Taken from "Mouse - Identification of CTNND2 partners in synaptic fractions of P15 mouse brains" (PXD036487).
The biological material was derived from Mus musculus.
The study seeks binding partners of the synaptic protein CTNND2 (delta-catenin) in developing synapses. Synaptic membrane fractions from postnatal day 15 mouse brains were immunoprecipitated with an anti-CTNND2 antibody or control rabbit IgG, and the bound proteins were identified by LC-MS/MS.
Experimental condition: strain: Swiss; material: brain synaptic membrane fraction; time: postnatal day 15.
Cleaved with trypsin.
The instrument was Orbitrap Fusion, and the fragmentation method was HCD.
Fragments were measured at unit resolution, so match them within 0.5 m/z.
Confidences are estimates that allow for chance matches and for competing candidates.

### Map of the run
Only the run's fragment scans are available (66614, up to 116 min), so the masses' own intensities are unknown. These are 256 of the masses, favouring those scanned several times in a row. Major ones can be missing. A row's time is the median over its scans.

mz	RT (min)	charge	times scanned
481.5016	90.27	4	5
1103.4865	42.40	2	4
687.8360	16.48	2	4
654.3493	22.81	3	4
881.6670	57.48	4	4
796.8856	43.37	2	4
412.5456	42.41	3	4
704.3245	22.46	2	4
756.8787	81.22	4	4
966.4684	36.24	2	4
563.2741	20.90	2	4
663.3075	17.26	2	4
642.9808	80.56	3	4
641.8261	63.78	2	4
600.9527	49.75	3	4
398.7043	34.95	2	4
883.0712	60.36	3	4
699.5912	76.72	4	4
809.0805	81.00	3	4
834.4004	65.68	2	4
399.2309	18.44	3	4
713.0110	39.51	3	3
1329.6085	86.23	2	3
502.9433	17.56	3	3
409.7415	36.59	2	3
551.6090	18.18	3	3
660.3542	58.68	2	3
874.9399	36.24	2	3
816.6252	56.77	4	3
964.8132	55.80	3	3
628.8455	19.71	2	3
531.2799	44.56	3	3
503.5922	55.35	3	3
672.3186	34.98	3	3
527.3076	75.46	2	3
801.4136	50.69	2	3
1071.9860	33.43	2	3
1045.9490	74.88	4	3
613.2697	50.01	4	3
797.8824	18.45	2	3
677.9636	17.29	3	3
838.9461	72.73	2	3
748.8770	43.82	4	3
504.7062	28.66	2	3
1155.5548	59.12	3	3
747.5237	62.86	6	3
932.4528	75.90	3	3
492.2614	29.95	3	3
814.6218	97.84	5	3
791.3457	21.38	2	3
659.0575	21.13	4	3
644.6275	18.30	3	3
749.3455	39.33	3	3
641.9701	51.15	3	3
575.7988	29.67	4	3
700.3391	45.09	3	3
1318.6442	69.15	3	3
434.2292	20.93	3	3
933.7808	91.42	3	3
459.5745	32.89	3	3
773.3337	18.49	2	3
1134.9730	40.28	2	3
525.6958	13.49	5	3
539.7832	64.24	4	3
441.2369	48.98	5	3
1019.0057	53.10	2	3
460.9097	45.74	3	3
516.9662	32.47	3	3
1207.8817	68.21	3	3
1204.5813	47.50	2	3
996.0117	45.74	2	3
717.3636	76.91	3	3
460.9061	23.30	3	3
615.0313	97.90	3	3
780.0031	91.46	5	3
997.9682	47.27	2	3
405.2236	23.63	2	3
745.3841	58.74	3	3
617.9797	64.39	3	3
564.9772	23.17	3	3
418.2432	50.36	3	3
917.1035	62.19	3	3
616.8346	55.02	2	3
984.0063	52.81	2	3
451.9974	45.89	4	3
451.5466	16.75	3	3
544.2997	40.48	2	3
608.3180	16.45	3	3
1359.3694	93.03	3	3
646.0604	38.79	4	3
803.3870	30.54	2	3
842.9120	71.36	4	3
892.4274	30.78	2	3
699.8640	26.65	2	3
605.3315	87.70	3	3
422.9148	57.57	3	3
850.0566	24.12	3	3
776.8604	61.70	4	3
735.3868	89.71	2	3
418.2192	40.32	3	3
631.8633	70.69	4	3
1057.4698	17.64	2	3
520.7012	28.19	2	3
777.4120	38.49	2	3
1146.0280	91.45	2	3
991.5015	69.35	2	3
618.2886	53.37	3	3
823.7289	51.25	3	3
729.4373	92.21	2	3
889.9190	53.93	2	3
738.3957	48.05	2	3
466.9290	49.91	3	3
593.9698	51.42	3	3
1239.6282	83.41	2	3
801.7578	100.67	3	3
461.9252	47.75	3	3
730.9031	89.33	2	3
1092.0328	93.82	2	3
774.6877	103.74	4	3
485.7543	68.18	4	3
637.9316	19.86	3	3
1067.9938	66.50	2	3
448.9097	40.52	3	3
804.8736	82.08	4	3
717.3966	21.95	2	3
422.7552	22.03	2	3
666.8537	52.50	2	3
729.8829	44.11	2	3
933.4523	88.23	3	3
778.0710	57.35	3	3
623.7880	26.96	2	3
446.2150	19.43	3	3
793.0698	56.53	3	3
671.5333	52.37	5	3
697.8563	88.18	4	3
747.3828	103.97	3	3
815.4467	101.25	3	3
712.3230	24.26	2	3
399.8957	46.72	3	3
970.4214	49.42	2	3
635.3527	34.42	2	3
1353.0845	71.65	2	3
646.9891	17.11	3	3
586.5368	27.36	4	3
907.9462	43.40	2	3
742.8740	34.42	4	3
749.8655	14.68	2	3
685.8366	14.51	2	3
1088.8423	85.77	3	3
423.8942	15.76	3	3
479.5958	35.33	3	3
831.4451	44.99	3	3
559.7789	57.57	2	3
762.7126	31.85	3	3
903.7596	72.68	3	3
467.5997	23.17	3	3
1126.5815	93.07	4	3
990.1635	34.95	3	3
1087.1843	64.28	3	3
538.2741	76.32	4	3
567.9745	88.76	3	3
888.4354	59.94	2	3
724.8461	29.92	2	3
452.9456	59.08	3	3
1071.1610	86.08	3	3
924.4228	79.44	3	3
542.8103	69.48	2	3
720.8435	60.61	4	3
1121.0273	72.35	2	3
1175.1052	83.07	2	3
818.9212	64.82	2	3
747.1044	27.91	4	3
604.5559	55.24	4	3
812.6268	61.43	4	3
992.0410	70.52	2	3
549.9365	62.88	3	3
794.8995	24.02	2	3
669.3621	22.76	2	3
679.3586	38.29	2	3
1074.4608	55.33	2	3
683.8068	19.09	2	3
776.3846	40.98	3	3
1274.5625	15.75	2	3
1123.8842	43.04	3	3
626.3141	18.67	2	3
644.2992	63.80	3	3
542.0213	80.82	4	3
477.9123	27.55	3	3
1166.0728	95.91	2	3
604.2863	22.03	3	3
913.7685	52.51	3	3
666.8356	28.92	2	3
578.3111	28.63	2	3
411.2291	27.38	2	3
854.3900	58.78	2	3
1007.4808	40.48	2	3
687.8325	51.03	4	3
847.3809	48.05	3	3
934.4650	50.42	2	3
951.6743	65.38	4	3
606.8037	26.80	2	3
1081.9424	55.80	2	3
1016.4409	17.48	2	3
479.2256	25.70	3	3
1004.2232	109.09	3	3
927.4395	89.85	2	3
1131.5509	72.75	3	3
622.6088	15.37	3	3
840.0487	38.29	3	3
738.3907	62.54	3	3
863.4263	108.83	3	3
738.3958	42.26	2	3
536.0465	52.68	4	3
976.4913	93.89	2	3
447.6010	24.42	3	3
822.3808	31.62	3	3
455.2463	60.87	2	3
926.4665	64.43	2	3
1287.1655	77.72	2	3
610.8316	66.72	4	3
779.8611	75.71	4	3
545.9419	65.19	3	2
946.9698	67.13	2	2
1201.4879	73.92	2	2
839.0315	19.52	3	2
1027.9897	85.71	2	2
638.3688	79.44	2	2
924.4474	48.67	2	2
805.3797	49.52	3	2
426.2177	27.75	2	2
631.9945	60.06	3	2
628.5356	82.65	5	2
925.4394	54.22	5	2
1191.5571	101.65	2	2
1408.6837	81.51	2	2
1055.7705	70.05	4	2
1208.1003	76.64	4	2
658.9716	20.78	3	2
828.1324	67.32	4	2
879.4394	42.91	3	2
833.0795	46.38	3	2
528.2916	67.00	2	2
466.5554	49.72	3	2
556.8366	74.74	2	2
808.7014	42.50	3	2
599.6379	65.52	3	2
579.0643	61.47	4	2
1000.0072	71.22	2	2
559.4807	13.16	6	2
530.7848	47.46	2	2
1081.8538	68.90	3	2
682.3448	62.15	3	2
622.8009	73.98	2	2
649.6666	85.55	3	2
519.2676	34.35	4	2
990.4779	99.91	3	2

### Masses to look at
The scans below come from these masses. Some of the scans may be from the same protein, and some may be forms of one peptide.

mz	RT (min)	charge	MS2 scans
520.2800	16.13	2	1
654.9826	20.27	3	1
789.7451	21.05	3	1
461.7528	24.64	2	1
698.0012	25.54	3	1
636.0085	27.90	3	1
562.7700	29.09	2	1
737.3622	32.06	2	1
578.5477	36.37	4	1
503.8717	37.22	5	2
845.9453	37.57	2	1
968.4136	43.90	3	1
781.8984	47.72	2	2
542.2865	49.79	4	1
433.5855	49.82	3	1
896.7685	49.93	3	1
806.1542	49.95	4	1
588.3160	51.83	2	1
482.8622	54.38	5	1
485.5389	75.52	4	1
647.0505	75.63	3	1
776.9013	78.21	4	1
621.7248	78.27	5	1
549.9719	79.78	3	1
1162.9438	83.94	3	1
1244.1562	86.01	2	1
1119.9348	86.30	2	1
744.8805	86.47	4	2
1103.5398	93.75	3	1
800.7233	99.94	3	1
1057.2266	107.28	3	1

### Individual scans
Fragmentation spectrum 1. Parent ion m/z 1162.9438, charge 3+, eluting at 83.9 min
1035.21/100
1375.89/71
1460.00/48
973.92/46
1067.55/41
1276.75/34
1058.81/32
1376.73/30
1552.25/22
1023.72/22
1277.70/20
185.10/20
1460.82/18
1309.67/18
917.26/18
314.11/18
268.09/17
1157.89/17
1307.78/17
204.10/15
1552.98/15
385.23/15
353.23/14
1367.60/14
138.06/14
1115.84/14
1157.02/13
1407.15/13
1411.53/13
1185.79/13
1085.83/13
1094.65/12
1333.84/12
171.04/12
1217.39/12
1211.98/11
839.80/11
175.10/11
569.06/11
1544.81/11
Best candidate: LAEAPSPAPTPSPTPLEDFGLQTSASPGRLPLSGK
Confidence: fairly confident
Could also be: none close
From: Protein scribble homolog (Scrib, Q80U72)
Peak identities: 1035.21: y31^3+; 1375.89: y27^2+; 1460.00: y29^2+; 973.92: y29^3+; 1276.75: y25^2+; 1058.81: y32^3+; 1552.25: y31^2+; 185.10: b2; 314.11: b3; 204.10: y2; 385.23: b4; 1157.02: parent-H2O^3+; 1411.53: y28^2+; 1085.83: y21^2+; 569.06: b6

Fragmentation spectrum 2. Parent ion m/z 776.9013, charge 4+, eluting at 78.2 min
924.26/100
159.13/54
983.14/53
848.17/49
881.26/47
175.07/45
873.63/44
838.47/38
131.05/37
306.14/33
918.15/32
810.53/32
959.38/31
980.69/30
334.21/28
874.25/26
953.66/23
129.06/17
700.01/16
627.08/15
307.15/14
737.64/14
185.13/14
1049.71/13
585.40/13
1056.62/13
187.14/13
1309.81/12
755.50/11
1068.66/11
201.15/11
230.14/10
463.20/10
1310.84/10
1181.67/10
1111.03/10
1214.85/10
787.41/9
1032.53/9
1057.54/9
Best candidate: SAASGIPYHSEVPVSLKEAICEVALDYKK
Confidence: fairly confident
Could also be: none close
From: Spectrin beta chain, non-erythrocytic 1 (Sptbn1, Q62261)
Peak identities: 159.13: b2; 983.14: y27^3+; 873.63: y23^3+; 131.05: a2; 918.15: b18-H2O^2+; 959.38: y26^3+; 953.66: y17^2+ or b19-H2O^2+; 129.06: y1-H2O; 627.08: y11^2+; 737.64: y6; 1309.81: y23^2+; 755.50: y13^2+; 1068.66: y9; 230.14: b3; 1181.67: y10; 1111.03: y20^2+

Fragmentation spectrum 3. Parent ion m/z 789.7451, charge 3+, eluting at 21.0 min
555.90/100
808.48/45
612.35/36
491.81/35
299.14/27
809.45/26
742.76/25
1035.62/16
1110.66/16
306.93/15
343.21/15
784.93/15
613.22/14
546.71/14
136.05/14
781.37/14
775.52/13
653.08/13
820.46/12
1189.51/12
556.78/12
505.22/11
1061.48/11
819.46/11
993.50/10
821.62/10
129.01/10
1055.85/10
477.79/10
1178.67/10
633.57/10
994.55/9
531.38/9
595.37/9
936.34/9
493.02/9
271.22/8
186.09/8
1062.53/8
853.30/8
Best candidate: RAAPPPGQSQAQGQGQPVPTAPAR
Confidence: fairly confident
Could also be: none close
From: SWI/SNF-related matrix-associated actin-dependent regulator of chromatin subfamily D member 3 (Smarcd3, Q6P9Z1)
Peak identities: 808.48: y8; 612.35: y6; 299.14: b3; 809.45: y8 isotope; 306.93: y6^2+; 343.21: y3; 613.22: y6 isotope; 775.52: b8; 1189.51: b12; 1061.48: b11 or b22^2+; 993.50: y10; 129.01: a1; 1178.67: y12; 531.38: b11^2+; 595.37: b12^2+ or y6-NH3; 271.22: a3

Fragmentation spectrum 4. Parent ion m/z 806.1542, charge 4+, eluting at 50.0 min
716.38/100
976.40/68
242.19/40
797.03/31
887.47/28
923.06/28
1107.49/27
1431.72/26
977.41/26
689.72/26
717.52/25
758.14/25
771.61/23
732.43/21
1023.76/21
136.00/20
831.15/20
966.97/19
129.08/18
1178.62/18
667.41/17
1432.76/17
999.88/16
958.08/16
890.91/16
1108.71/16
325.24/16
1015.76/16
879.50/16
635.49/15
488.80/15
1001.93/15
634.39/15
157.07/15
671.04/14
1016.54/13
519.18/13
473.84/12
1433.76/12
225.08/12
Best candidate: LQYKTPPPSYNSALTQPGVAMPTSGDSERK picked at isotope +1
Confidence: fairly confident
Could also be: none close
From: UV radiation resistance-associated protein (Uvrag, Q8K245)
Peak identities: 716.38: y14^2+; 976.40: y9; 242.19: b2; 887.47: y17^2+; 923.06: y18^2+; 1107.49: y10; 1431.72: y14; 977.41: y9 isotope; 771.61: y15-H2O^2+; 1023.76: y20^2+; 136.00: imm. Y; 831.15: y16^2+ or y24^3+; 966.97: y19^2+; 129.08: y1-H2O; 1178.62: y11; 1432.76: y14 isotope; 879.50: y8; 488.80: y9^2+; 634.39: y5 or b5; 519.18: y4; 225.08: b2-NH3

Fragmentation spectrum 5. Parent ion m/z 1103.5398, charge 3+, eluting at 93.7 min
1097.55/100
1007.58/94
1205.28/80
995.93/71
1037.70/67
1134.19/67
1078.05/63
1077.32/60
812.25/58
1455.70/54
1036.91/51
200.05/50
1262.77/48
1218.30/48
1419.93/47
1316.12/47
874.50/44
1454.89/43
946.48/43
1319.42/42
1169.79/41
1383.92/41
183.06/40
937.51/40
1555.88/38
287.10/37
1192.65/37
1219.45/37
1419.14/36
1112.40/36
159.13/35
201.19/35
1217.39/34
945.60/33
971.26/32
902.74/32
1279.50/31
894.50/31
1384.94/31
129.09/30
Best candidate: AQSLAAEIDTASRDELMEALKEQEEINFR picked at isotope +1
Confidence: fairly confident
Could also be: none close
From: Rab11 family-interacting protein 4 (Rab11fip4, Q8BQP8)
Peak identities: 1097.55: parent-H2O^3+; 1205.28: y20^2+; 1036.91: y27^3+; 200.05: b2; 1262.77: y21^2+; 1316.12: b24^2+; 1454.89: y25^2+; 946.48: y24^3+; 1319.42: y22^2+; 1383.92: y23^2+; 287.10: b3; 1192.65: y9; 1419.14: y24^2+

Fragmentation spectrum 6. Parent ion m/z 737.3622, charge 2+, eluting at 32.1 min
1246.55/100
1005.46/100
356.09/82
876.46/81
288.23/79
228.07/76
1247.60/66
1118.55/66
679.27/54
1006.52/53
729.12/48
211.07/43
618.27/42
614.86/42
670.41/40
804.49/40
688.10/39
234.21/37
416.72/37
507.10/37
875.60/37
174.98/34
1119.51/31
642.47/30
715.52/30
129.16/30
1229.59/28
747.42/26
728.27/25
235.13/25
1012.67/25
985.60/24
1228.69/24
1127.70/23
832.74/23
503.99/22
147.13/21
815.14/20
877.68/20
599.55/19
Best candidate: VQQLEEENTDLR
Confidence: confident
Could also be: none close
From: Rab11 family-interacting protein 4 (Rab11fip4, Q8BQP8)
Peak identities: 1246.55: y10; 1005.46: y8; 356.09: b3; 876.46: y7; 288.23: y2; 228.07: b2; 1247.60: y10 isotope; 1118.55: y9; 1006.52: y8 isotope; 211.07: b2-NH3; 618.27: y5; 688.10: y11^2+; 174.98: y1; 1119.51: y9 isotope; 1229.59: y10-NH3; 747.42: y6; 728.27: parent-H2O^2+; 503.99: y4

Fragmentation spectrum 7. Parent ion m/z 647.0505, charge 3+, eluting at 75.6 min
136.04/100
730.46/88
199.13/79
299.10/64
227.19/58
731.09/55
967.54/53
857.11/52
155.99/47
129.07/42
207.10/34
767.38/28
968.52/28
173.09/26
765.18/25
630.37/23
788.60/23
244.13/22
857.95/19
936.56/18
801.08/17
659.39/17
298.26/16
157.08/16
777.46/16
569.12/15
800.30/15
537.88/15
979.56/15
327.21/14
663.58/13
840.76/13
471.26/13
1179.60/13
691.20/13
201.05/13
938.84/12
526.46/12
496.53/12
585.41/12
Best candidate: IILAILDHNPSILEIKH
Confidence: fairly confident
Could also be: none close
From: Rab11 family-interacting protein 4 (Rab11fip4, Q8BQP8)
Peak identities: 199.13: a2; 227.19: b2; 857.11: y15^2+; 155.99: y1; 765.18: y13^2+; 936.56: y8; 800.30: y14^2+; 585.41: b11-H2O^2+ or y10-H2O^2+

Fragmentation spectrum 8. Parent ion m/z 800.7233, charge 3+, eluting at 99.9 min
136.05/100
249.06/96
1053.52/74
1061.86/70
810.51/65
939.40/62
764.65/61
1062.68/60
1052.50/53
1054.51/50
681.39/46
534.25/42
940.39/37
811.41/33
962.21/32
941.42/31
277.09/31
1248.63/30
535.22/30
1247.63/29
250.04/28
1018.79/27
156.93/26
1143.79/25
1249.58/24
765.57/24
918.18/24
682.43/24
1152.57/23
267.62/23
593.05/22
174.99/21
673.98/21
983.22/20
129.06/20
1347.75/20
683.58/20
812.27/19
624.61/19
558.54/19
Best candidate: LYSLSVDHFN[Deamidated]AVLEEFPMMR picked at isotope +1
Confidence: leaning
Could also be: LYSLSVDHFNAVLEEFPMMR picked at isotope +2 - doubtful
Deamidation and a 13C precursor both add about 1 Da.
From: Potassium/sodium hyperpolarization-activated cyclic nucleotide-gated channel 3 (Hcn3, O88705)
Peak identities under the best match: 136.05: imm. Y; 249.06: a2; 1061.86: y18^2+; 810.51: y6; 939.40: y7; 1052.50: y8; 681.39: y5; 534.25: y4; 940.39: y7 isotope; 962.21: y16^2+; 277.09: b2; 1248.63: b11; 1018.79: y17^2+; 1143.79: y19^2+; 1249.58: b11 isotope; 682.43: y5 isotope; 267.62: y4^2+; 174.99: y1; 1347.75: b12; 624.61: b11^2+

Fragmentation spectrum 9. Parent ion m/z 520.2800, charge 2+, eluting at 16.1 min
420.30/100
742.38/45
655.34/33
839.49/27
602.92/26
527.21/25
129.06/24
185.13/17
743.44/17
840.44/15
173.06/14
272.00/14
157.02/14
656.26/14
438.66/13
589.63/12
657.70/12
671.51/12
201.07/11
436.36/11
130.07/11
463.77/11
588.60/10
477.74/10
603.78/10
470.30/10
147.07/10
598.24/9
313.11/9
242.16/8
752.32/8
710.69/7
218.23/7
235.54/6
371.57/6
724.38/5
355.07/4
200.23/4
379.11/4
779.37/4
Best candidate: LSPSGAGPTPR
Confidence: confident
Could also be: none close
From: Kelch domain-containing protein 4 (Klhdc4, Q921I2)
Peak identities: 420.30: y9^2+; 742.38: y8; 655.34: y7; 839.49: y9; 527.21: y5; 743.44: y8 isotope; 840.44: y9 isotope; 173.06: a2; 272.00: y2; 157.02: y1-H2O; 656.26: y7 isotope; 201.07: b2; 463.77: y10^2+; 470.30: y4; 598.24: y6; 371.57: y8^2+; 724.38: y8-H2O; 355.07: y3-H2O

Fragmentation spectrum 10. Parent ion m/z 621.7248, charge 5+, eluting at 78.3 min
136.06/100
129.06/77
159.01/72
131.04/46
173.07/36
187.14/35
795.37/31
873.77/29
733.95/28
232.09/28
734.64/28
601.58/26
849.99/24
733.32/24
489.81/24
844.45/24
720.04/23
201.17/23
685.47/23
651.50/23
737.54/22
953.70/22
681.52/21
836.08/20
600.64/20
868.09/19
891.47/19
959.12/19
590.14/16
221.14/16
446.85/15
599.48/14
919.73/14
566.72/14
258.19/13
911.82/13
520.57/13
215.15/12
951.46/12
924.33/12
Same neutral mass as scan 2, in a different charge state and at about the same time. The peaks in common include scan 2's b2, y6 and y23^3+.
Best candidate: SAASGIPYHSEVPVSLKEAICEVALDYKK
Confidence: tentative
Could also be: none close
From: Spectrin beta chain, non-erythrocytic 1 (Sptbn1, Q62261), if the peptide is right
Peak identities: 136.06: imm. Y; 129.06: y1-H2O; 159.01: b2; 131.04: a2; 873.77: y23^3+; 737.54: y6; 953.70: y17^2+ or b19-H2O^2+; 258.19: y2-NH3

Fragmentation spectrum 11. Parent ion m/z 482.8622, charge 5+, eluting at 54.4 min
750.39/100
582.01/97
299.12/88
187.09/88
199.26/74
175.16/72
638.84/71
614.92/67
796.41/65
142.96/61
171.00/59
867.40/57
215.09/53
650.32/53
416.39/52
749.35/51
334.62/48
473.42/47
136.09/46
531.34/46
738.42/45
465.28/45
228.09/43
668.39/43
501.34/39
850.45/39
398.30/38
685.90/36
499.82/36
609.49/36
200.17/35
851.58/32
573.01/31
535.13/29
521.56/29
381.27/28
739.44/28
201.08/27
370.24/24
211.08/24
Best candidate: VQAVVAVARELEAENYHDIKR
Confidence: confident
Could also be: none close
From: Spectrin beta chain, non-erythrocytic 1 (Sptbn1, Q62261)
Peak identities: 299.12: b3; 175.16: y1; 638.84: y16^3+; 416.39: y3; 473.42: y7^2+; 136.09: imm. Y; 531.34: y4; 738.42: b8; 228.09: b2; 668.39: y5; 398.30: b4 or y3-H2O; 381.27: b4-NH3; 739.44: b8 isotope; 370.24: a4; 211.08: b2-NH3

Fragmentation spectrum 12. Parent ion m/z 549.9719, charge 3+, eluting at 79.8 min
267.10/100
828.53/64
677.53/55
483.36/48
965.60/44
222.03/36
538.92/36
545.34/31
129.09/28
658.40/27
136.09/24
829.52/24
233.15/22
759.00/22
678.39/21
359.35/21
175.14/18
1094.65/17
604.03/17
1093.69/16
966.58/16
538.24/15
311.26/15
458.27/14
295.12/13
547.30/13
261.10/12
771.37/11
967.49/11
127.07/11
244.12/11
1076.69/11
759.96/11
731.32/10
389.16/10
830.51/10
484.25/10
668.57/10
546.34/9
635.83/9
Best candidate: MYFIQHGLLSVLAR
Confidence: confident
Could also be: none close
From: Potassium/sodium hyperpolarization-activated cyclic nucleotide-gated channel 3 (Hcn3, O88705)
Peak identities: 267.10: a2; 828.53: y8; 677.53: y12^2+; 483.36: y9^2+; 965.60: y9; 545.34: y5; 658.40: y6; 136.09: imm. Y; 829.52: y8 isotope; 759.00: y13^2+; 175.14: y1; 604.03: y11^2+; 1093.69: y10; 966.58: y9 isotope; 538.24: b4-NH3 or y10-H2O^2+; 458.27: y4; 295.12: b2; 547.30: y10^2+; 771.37: y7; 668.57: y12-H2O^2+; 546.34: y5 isotope

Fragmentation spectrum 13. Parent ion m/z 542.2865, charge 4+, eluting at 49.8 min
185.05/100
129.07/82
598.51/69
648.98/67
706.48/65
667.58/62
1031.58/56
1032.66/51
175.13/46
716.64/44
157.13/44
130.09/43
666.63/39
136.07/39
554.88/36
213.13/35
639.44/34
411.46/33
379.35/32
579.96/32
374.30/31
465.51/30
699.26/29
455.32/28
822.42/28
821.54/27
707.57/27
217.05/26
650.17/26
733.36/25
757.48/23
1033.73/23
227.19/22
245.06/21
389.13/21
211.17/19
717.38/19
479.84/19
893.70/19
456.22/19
Best candidate: VAPLSSSLDTSLDFSKENKK
Confidence: fairly confident
Could also be: none close
From: UV radiation resistance-associated protein (Uvrag, Q8K245)
Peak identities: 129.07: y1-H2O; 598.51: y10^2+; 648.98: y11^2+; 706.48: y12^2+; 554.88: y9^2+; 733.36: y6; 389.13: y3; 717.38: b14^2+; 893.70: y16^2+

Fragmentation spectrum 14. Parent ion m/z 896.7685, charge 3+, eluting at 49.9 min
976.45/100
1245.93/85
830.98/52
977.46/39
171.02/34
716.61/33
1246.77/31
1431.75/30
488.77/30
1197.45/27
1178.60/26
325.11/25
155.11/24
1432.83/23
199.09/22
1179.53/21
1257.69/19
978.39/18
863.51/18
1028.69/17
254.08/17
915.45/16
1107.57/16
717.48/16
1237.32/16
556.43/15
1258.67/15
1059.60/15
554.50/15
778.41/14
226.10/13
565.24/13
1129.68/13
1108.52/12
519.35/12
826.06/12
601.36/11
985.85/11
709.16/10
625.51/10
Best candidate: TPPPSYNSALTQPGVAMPTSGDSERK
Confidence: fairly confident
Could also be: none close
From: UV radiation resistance-associated protein (Uvrag, Q8K245)
Peak identities: 976.45: y9; 1245.93: y24^2+; 830.98: y16^2+; 977.46: y9 isotope; 171.02: a2; 716.61: y14^2+; 1431.75: y14; 488.77: y9^2+; 1197.45: y23^2+; 1178.60: y11; 1432.83: y14 isotope; 199.09: b2; 1179.53: y11 isotope; 1257.69: b12; 863.51: y25^3+; 915.45: b9; 1107.57: y10; 1258.67: b12 isotope; 554.50: y10^2+ or y16^3+; 778.41: y7; 1129.68: b11; 1108.52: y10 isotope; 519.35: y4

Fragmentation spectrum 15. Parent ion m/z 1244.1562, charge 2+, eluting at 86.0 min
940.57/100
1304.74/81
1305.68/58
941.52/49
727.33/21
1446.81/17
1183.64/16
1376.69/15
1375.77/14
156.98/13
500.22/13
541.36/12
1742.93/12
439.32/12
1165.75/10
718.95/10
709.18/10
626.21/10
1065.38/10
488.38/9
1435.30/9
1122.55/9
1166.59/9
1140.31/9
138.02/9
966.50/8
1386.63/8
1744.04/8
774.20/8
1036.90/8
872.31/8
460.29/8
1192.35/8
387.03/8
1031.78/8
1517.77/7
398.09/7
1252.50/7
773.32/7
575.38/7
Best candidate: SVATGPMTPQAAAPPAVPPVFPEVR
Confidence: fairly confident
Could also be: none close
From: G protein-regulated inducer of neurite outgrowth 1 (Gprin1, Q3UNH4)
Peak identities: 940.57: y8; 1304.74: y12; 1305.68: y12 isotope; 941.52: y8 isotope; 727.33: b8-H2O; 1446.81: y14; 1183.64: b13; 1376.69: y13 isotope; 1375.77: y13; 500.22: y4; 1742.93: y17; 626.21: b7-H2O; 1065.38: y21^2+; 1744.04: y17 isotope; 1036.90: y20^2+; 872.31: y17^2+; 1517.77: y15; 398.09: b5-H2O; 1252.50: a14

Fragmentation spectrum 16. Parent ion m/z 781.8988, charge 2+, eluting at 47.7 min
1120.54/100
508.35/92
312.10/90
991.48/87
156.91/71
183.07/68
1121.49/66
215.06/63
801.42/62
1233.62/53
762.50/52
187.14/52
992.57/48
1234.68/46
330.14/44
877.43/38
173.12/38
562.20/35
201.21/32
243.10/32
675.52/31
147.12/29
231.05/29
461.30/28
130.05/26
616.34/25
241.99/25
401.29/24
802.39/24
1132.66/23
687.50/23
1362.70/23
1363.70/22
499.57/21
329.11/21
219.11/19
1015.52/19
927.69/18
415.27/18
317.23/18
Best candidate: VTELENDSLTSGGLK
Confidence: confident
Could also be: none close
From: Rab11 family-interacting protein 4 (Rab11fip4, Q8BQP8)
Peak identities: 1120.54: y11; 312.10: b3-H2O; 991.48: y10; 183.07: b2-H2O; 1121.49: y11 isotope; 801.42: b7; 1233.62: y12; 762.50: y8; 992.57: y10 isotope; 1234.68: y12 isotope; 330.14: b3; 877.43: y9; 173.12: a2; 562.20: y6; 201.21: b2; 675.52: y7; 147.12: y1; 461.30: y5; 130.05: y1-NH3; 802.39: b7 isotope; 1362.70: y13; 1363.70: y13 isotope; 329.11: y7-H2O^2+; 415.27: a4; 317.23: y3

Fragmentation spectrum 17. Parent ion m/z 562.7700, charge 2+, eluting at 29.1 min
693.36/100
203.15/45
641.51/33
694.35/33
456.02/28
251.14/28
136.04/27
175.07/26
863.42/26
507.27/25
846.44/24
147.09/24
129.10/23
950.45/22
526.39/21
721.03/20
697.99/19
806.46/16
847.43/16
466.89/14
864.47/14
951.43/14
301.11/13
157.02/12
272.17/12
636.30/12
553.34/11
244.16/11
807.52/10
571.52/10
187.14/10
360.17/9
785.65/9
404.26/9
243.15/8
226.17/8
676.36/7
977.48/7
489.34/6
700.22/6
Best candidate: SSSGLGEFNAR
Confidence: confident
Could also be: none close
From: Rab11 family-interacting protein 4 (Rab11fip4, Q8BQP8)
Peak identities: 693.36: y6; 694.35: y6 isotope; 175.07: b2 or y1; 863.42: y8; 507.27: y4; 846.44: y8-NH3; 147.09: a2; 950.45: y9 or b10; 806.46: y7; 847.43: y8-NH3 isotope; 864.47: y8 isotope; 301.11: b4-H2O; 157.02: b2-H2O; 636.30: y5; 244.16: b3-H2O; 807.52: y7 isotope; 360.17: y3; 676.36: y6-NH3

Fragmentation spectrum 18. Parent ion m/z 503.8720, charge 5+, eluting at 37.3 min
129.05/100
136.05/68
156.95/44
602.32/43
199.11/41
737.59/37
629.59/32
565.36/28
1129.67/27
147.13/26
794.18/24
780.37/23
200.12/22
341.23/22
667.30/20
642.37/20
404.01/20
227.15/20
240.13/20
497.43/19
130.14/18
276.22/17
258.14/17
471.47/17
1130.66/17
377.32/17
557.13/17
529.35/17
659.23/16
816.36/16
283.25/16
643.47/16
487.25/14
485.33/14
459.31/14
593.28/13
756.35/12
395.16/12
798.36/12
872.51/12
Best candidate: IEKEGMQLISEKPETEAVVKEK
Confidence: confident
Could also be: none close
From: Spectrin beta chain, non-erythrocytic 1 (Sptbn1, Q62261)
Peak identities: 129.05: y1-H2O; 602.32: y5; 737.59: y13^2+; 629.59: y11^2+; 565.36: b10^2+ or y10^2+; 1129.67: y10 or b10; 147.13: y1; 794.18: y14^2+; 276.22: y2; 258.14: y2-H2O; 529.35: a5; 816.36: b7; 485.33: y4-H2O

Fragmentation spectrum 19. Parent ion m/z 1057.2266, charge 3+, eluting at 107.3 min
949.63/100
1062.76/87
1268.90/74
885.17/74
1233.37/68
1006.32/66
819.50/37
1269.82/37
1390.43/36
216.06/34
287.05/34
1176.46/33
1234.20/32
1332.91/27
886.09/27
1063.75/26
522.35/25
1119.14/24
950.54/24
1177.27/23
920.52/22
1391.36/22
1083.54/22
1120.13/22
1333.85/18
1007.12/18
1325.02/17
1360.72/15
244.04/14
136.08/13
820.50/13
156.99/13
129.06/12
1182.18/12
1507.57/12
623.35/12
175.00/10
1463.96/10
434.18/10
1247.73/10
Best candidate: GVSFDQANNLLIEPARIEEEELTLTIVR
Confidence: confident
Could also be: none close
From: Protein scribble homolog (Scrib, Q80U72)
Peak identities: 949.63: y16^2+; 1062.76: y18^2+; 1268.90: y22^2+; 885.17: y15^2+; 1233.37: y21^2+; 1006.32: y17^2+; 819.50: b8; 1390.43: y24^2+; 216.06: a3; 1176.46: y20^2+; 1332.91: y23^2+ or b24-H2O^2+; 1119.14: y19^2+; 244.04: b3; 820.50: b8 isotope; 156.99: b2; 129.06: a2; 1507.57: y26^2+; 175.00: y1; 1463.96: y25^2+

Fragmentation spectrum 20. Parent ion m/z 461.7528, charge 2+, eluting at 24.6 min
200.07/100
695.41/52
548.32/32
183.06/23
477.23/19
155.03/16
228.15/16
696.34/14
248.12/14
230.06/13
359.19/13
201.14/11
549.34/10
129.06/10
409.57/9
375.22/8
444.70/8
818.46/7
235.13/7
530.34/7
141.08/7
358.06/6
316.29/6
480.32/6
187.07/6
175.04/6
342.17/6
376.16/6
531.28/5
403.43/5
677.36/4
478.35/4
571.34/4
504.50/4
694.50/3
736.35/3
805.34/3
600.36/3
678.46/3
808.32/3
Best candidate: NLFATQTK
Confidence: confident
Could also be: none close
From: Rab11 family-interacting protein 4 (Rab11fip4, Q8BQP8)
Peak identities: 200.07: a2; 695.41: y6; 548.32: y5; 477.23: y4; 228.15: b2; 696.34: y6 isotope; 248.12: y2; 359.19: y3-NH3; 549.34: y5 isotope; 129.06: y1-H2O; 375.22: b3; 677.36: y6-H2O; 478.35: y4 isotope

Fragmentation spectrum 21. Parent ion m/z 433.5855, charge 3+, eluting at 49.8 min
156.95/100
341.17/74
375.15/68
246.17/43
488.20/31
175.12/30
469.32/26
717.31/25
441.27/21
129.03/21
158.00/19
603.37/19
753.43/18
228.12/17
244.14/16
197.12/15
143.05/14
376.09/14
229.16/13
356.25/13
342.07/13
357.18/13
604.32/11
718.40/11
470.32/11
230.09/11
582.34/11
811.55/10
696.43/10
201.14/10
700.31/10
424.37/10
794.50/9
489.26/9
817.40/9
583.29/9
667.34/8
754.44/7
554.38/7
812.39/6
Best candidate: KINLLNDLEAR
Confidence: confident
Could also be: none close
From: Rab11 family-interacting protein 4 (Rab11fip4, Q8BQP8)
Peak identities: 375.15: y3; 246.17: y2; 488.20: y4; 175.12: y1; 469.32: b4; 717.31: y6; 603.37: y5; 228.12: y2-H2O; 376.09: y3 isotope; 356.25: b3; 718.40: y6 isotope; 582.34: b5; 811.55: b7; 696.43: b6; 700.31: y6-NH3; 489.26: y4 isotope

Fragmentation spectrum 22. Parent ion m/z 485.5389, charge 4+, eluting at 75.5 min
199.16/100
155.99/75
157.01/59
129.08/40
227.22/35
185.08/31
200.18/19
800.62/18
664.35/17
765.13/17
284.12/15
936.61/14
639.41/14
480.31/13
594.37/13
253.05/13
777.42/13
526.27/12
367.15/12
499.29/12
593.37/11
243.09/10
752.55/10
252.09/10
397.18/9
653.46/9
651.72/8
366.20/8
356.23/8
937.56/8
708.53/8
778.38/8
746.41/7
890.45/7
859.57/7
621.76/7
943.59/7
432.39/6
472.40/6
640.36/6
The same neutral mass as scan 7, at another charge and at about the same time. Shared peaks include that scan's b2, y1, y8, y13^2+ and y14^2+.
Best candidate: IILAILDHNPSILEIKH
Confidence: confident
Could also be: none close
From: Rab11 family-interacting protein 4 (Rab11fip4, Q8BQP8)
Peak identities: 199.16: a2; 155.99: y1; 227.22: b2; 800.62: y14^2+; 765.13: y13^2+; 284.12: y2; 936.61: y8; 639.41: y5; 594.37: y10^2+ or b11^2+; 526.27: y4; 752.55: y6 or b7; 397.18: y3; 651.72: y11^2+; 937.56: y8 isotope; 708.53: y12^2+; 640.36: y5 isotope

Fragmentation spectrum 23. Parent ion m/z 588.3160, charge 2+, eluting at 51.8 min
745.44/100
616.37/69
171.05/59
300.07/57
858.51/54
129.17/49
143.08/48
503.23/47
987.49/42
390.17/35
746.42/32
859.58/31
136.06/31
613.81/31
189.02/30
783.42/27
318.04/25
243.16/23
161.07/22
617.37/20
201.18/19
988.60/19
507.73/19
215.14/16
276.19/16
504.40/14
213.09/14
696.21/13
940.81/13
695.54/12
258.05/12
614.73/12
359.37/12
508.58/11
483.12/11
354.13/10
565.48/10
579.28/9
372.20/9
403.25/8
Best candidate: STELELLNTR
Confidence: confident
Could also be: none close
From: Rab11 family-interacting protein 4 (Rab11fip4, Q8BQP8)
Peak identities: 745.44: y6; 616.37: y5; 171.05: b2-H2O; 300.07: b3-H2O; 858.51: y7; 503.23: y4; 987.49: y8; 390.17: y3; 746.42: y6 isotope; 859.58: y7 isotope; 189.02: b2; 318.04: b3; 161.07: a2; 617.37: y5 isotope; 988.60: y8 isotope; 276.19: y2; 504.40: y4 isotope; 258.05: y2-H2O; 579.28: parent-H2O^2+; 372.20: y3-H2O; 403.25: a4

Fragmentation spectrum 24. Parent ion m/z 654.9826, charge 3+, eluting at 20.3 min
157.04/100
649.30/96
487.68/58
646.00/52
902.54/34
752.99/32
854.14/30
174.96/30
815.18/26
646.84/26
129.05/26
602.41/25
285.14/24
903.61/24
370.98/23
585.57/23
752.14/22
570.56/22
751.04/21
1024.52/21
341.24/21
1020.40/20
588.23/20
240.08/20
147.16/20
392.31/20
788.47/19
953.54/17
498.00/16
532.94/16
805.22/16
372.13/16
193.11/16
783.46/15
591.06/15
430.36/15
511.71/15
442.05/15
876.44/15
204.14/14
Best candidate: QQMALQDKGSAFSTEHGK
Confidence: confident
Could also be: none close
From: UV radiation resistance-associated protein (Uvrag, Q8K245)
Peak identities: 649.30: parent-H2O^3+; 752.99: y14^2+; 854.14: y16^2+; 815.18: b7; 129.05: y1-H2O or b2^2+; 341.24: y3; 1020.40: y10; 240.08: b2-NH3; 147.16: y1; 788.47: y15^2+; 805.22: y7; 876.44: y8; 204.14: y2

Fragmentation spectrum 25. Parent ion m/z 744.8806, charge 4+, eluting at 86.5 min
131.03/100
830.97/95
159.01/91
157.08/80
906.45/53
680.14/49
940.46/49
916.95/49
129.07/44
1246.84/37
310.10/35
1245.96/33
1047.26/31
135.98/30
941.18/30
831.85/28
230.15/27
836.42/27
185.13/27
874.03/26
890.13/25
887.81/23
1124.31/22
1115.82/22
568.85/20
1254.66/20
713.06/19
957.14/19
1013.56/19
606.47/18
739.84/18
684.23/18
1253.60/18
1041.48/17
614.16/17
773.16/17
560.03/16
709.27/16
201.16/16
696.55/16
Against scan 2, the neutral mass is about 128.08 Da lighter. The peaks in common include that scan's b2 and b3. Shifted by that mass, divided by the ion's charge: scan 2's y9 to 940.46 (y8 here), y20^2+ to 1047.26 (y19^2+ here), y23^2+ to 1245.96 (y22^2+ here), y23^3+ to 830.97 (y22^3+ here).
Best candidate: SAASGIPYHSEVPVSLKEAICEVALDYK
Confidence: fairly confident
Could also be: none close
From: Spectrin beta chain, non-erythrocytic 1 (Sptbn1, Q62261)
Peak identities: 131.03: a2; 830.97: y22^3+; 159.01: b2; 940.46: y8; 129.07: y1-H2O; 310.10: y2; 1245.96: y22^2+; 1047.26: y19^2+; 135.98: imm. Y; 230.15: b3; 887.81: y24^3+; 1124.31: y10; 1115.82: y20^2+; 1253.60: y11

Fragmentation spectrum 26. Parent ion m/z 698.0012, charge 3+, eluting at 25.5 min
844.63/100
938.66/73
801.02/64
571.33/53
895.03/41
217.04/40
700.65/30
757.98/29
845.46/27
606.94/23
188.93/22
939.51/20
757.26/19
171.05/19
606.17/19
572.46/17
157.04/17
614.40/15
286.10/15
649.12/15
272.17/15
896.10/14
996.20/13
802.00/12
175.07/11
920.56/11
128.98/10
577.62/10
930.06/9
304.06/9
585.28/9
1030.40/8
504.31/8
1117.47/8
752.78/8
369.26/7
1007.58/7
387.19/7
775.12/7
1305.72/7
Best candidate: TDSTSSNSTGPSGRADPVSLR
Confidence: confident
Could also be: none close
From: G protein-regulated inducer of neurite outgrowth 1 (Gprin1, Q3UNH4)
Peak identities: 844.63: y17^2+; 938.66: y19^2+; 801.02: y16^2+; 571.33: y5; 895.03: y18^2+; 217.04: b2; 700.65: y14^2+; 757.26: y15^2+ or y7; 606.17: y12^2+; 572.46: y5 isotope; 157.04: y1-H2O; 286.10: b3-H2O or y5^2+; 996.20: y20^2+; 175.07: y1; 577.62: y11^2+; 304.06: b3; 387.19: b4-H2O

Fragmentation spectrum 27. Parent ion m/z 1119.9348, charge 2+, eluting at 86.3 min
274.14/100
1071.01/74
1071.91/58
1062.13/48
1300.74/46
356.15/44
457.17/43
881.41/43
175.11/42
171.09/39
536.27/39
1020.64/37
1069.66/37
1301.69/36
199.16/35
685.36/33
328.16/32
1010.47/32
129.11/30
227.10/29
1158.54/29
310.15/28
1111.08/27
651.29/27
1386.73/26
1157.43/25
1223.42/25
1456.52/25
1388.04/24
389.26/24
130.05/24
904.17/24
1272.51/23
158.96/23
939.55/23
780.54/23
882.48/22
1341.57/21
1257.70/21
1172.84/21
Best candidate: no reliable match

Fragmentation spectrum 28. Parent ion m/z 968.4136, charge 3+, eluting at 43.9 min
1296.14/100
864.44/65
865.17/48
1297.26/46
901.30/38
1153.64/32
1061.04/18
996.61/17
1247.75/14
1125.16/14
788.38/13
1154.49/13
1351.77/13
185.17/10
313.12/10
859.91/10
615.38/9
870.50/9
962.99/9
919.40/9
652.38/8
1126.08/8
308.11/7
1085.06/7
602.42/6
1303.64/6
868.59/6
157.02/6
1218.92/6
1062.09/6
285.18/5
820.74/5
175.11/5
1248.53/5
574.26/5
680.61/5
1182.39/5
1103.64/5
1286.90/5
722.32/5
Best candidate: LAQPGMGGAEAEDEEDAEEDEDAAAARR
Confidence: fairly confident
Could also be: none close
From: Dapper homolog 3 (Dact3, Q0PHV7)
Peak identities: 1296.14: y25^2+; 864.44: y25^3+; 901.30: b18^2+; 1153.64: y22^2+; 1061.04: y19^2+; 996.61: y18^2+; 1247.75: y24^2+; 1125.16: y21^2+; 185.17: b2; 313.12: b3; 615.38: y6; 652.38: y12^2+; 308.11: y6^2+; 1303.64: y12; 1218.92: y23^2+; 285.18: a3; 175.11: y1; 1103.64: y10

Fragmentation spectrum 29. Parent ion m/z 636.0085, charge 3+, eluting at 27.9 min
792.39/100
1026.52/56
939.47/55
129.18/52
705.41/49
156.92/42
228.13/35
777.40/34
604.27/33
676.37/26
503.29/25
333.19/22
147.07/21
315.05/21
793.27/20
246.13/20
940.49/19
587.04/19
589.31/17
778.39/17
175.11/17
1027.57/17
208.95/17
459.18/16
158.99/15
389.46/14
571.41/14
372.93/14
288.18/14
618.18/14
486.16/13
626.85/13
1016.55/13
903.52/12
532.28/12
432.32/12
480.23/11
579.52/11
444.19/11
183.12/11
Best candidate: KVTELENDSLTSGGLKSK
Confidence: confident
Could also be: none close
From: Rab11 family-interacting protein 4 (Rab11fip4, Q8BQP8)
Peak identities: 228.13: b2; 777.40: y8; 604.27: y12^2+; 676.37: y7; 147.07: y1; 589.31: y6; 778.39: y8 isotope; 389.46: y8^2+; 571.41: b5; 1016.55: b9; 532.28: y5; 480.23: y10-H2O^2+

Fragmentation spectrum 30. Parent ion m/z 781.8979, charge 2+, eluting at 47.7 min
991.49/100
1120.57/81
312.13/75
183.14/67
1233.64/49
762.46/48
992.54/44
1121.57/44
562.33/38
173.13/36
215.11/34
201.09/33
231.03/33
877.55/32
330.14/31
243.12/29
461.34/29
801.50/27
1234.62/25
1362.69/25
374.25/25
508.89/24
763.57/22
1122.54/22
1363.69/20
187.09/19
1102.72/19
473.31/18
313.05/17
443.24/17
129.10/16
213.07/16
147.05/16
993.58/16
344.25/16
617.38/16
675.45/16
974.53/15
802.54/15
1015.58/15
The same precursor as scan 16 and at about the same time. The peaks in common include scan 16's y6, y7, y8, y9, y10, y11, y12 and y13.
Best candidate: VTELENDSLTSGGLK
Confidence: confident
Could also be: none close
From: Rab11 family-interacting protein 4 (Rab11fip4, Q8BQP8)
Peak identities: 991.49: y10; 1120.57: y11; 312.13: b3-H2O; 183.14: b2-H2O; 1233.64: y12; 762.46: y8; 992.54: y10 isotope; 1121.57: y11 isotope; 562.33: y6; 173.13: a2; 201.09: b2; 877.55: y9; 330.14: b3; 243.12: y2-NH3; 461.34: y5; 801.50: b7; 1234.62: y12 isotope; 1362.69: y13; 374.25: y4; 763.57: y8 isotope; 1363.69: y13 isotope; 443.24: b4; 129.10: y1-H2O; 147.05: y1; 617.38: y12^2+; 675.45: y7; 974.53: y10-NH3; 802.54: b7 isotope

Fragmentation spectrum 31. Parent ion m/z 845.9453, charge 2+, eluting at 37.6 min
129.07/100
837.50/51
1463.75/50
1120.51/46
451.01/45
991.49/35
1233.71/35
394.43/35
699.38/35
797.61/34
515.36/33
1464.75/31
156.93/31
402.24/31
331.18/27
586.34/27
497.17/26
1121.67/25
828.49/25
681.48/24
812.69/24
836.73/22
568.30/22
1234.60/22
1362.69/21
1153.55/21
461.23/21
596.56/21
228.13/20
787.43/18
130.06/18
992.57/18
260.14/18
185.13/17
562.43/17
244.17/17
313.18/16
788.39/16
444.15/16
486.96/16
Against scan 16, the neutral mass is about 128.09 Da heavier. Shared peaks include scan 16's y5, y6, y10, y11, y12 and y13.
Best candidate: KVTELENDSLTSGGLK
Confidence: confident
Could also be: none close
From: Rab11 family-interacting protein 4 (Rab11fip4, Q8BQP8)
Peak identities: 129.07: y1-H2O; 1463.75: y14; 1120.51: y11; 991.49: y10; 1233.71: y12; 1464.75: y14 isotope; 1121.67: y11 isotope; 836.73: parent-H2O^2+; 1234.60: y12 isotope; 1362.69: y13; 461.23: y5; 228.13: b2; 992.57: y10 isotope; 260.14: y2; 562.43: y6

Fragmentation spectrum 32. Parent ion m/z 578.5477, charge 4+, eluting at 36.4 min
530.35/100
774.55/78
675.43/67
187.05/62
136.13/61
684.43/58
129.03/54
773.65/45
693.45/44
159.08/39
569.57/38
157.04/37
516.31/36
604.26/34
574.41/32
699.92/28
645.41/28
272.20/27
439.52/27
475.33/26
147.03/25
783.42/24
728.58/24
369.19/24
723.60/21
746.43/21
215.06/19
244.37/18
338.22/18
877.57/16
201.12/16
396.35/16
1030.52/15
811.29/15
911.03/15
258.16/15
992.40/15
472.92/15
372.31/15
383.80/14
Best candidate: RDPFQESGLHLSPTAAEAKEK
Confidence: confident
Could also be: none close
From: Na(+)/H(+) exchange regulatory cofactor NHE-RF2 (Nherf2, Q9JHL1)
Peak identities: 774.55: b14-H2O^2+; 675.43: y6; 684.43: b12^2+; 129.03: a1 or y1-H2O; 516.31: b4 or y10^2+; 604.26: y5; 574.41: parent-H2O^4+; 272.20: b2; 475.33: y4; 147.03: y1; 783.42: b14^2+; 369.19: b3; 746.43: y7; 338.22: y6^2+; 1030.52: b9; 258.16: y2-H2O; 472.92: y9^2+

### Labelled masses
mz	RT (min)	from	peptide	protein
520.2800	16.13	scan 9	LSPSGAGPTPR	Klhdc4
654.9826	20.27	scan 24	QQMALQDKGSAFSTEHGK	Uvrag
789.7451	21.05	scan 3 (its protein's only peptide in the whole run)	RAAPPPGQSQAQGQGQPVPTAPAR	Smarcd3 (rests on one peptide)
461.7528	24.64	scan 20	NLFATQTK	Rab11fip4
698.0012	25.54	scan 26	TDSTSSNSTGPSGRADPVSLR	Gprin1
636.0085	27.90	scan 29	KVTELENDSLTSGGLKSK	Rab11fip4
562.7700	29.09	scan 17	SSSGLGEFNAR	Rab11fip4
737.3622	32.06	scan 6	VQQLEEENTDLR	Rab11fip4
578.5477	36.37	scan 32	RDPFQESGLHLSPTAAEAKEK	Nherf2
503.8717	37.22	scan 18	IEKEGMQLISEKPETEAVVKEK	Sptbn1
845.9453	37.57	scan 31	KVTELENDSLTSGGLK	Rab11fip4
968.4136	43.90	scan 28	LAQPGMGGAEAEDEEDAEEDEDAAAARR	Dact3
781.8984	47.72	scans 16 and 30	VTELENDSLTSGGLK	Rab11fip4
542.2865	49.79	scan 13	VAPLSSSLDTSLDFSKENKK	Uvrag
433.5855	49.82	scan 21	KINLLNDLEAR	Rab11fip4
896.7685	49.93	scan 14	TPPPSYNSALTQPGVAMPTSGDSERK	Uvrag
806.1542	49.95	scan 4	LQYKTPPPSYNSALTQPGVAMPTSGDSERK picked at isotope +1	Uvrag
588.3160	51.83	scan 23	STELELLNTR	Rab11fip4
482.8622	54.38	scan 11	VQAVVAVARELEAENYHDIKR	Sptbn1
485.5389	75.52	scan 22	IILAILDHNPSILEIKH	Rab11fip4
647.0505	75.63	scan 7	IILAILDHNPSILEIKH	Rab11fip4
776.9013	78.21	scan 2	SAASGIPYHSEVPVSLKEAICEVALDYKK	Sptbn1
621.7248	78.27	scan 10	SAASGIPYHSEVPVSLKEAICEVALDYKK (uncertain)	Sptbn1, if the peptide is right
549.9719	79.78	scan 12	MYFIQHGLLSVLAR	Hcn3
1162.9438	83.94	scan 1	LAEAPSPAPTPSPTPLEDFGLQTSASPGRLPLSGK	Scrib
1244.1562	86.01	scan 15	SVATGPMTPQAAAPPAVPPVFPEVR	Gprin1
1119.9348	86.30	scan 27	unlabelled	-
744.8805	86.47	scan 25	SAASGIPYHSEVPVSLKEAICEVALDYK	Sptbn1
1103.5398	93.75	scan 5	AQSLAAEIDTASRDELMEALKEQEEINFR picked at isotope +1	Rab11fip4
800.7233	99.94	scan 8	LYSLSVDHFN[Deamidated]AVLEEFPMMR picked at isotope +1 (uncertain)	Hcn3
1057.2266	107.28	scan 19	GVSFDQANNLLIEPARIEEEELTLTIVR	Scrib

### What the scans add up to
- Scans 1 and 19: 2 peptides of Protein scribble homolog (Scrib, Q80U72). These scans cover residues 692-719 and 1546-1580 of its 1665 residues.
- Scans 2, 11, 18 and 25: 4 peptides of Spectrin beta chain, non-erythrocytic 1 (Sptbn1, Q62261). These scans cover residues 478-498, 1333-1354 and 2241-2269 of its 2363 residues. Scan 10 may belong here too.
- Scans 4, 13, 14 and 24: 4 peptides of UV radiation resistance-associated protein (Uvrag, Q8K245). These scans cover residues 267-284 and 513-562 of its 698 residues.
- Scans 5, 6, 7, 16, 17, 20, 21, 22, 23, 29, 30 and 31: 10 peptides of Rab11 family-interacting protein 4 (Rab11fip4, Q8BQP8). These scans cover residues 279-289, 349-366, 415-436, 524-534, 575-611 and 619-635 of its 635 residues.
- Scans 8 and 12: 2 peptides of Potassium/sodium hyperpolarization-activated cyclic nucleotide-gated channel 3 (Hcn3, O88705). These scans cover residues 464-477 and 513-532 of its 779 residues.
- Scans 15 and 26: 2 peptides of G protein-regulated inducer of neurite outgrowth 1 (Gprin1, Q3UNH4). These scans cover residues 343-363 and 788-812 of its 932 residues.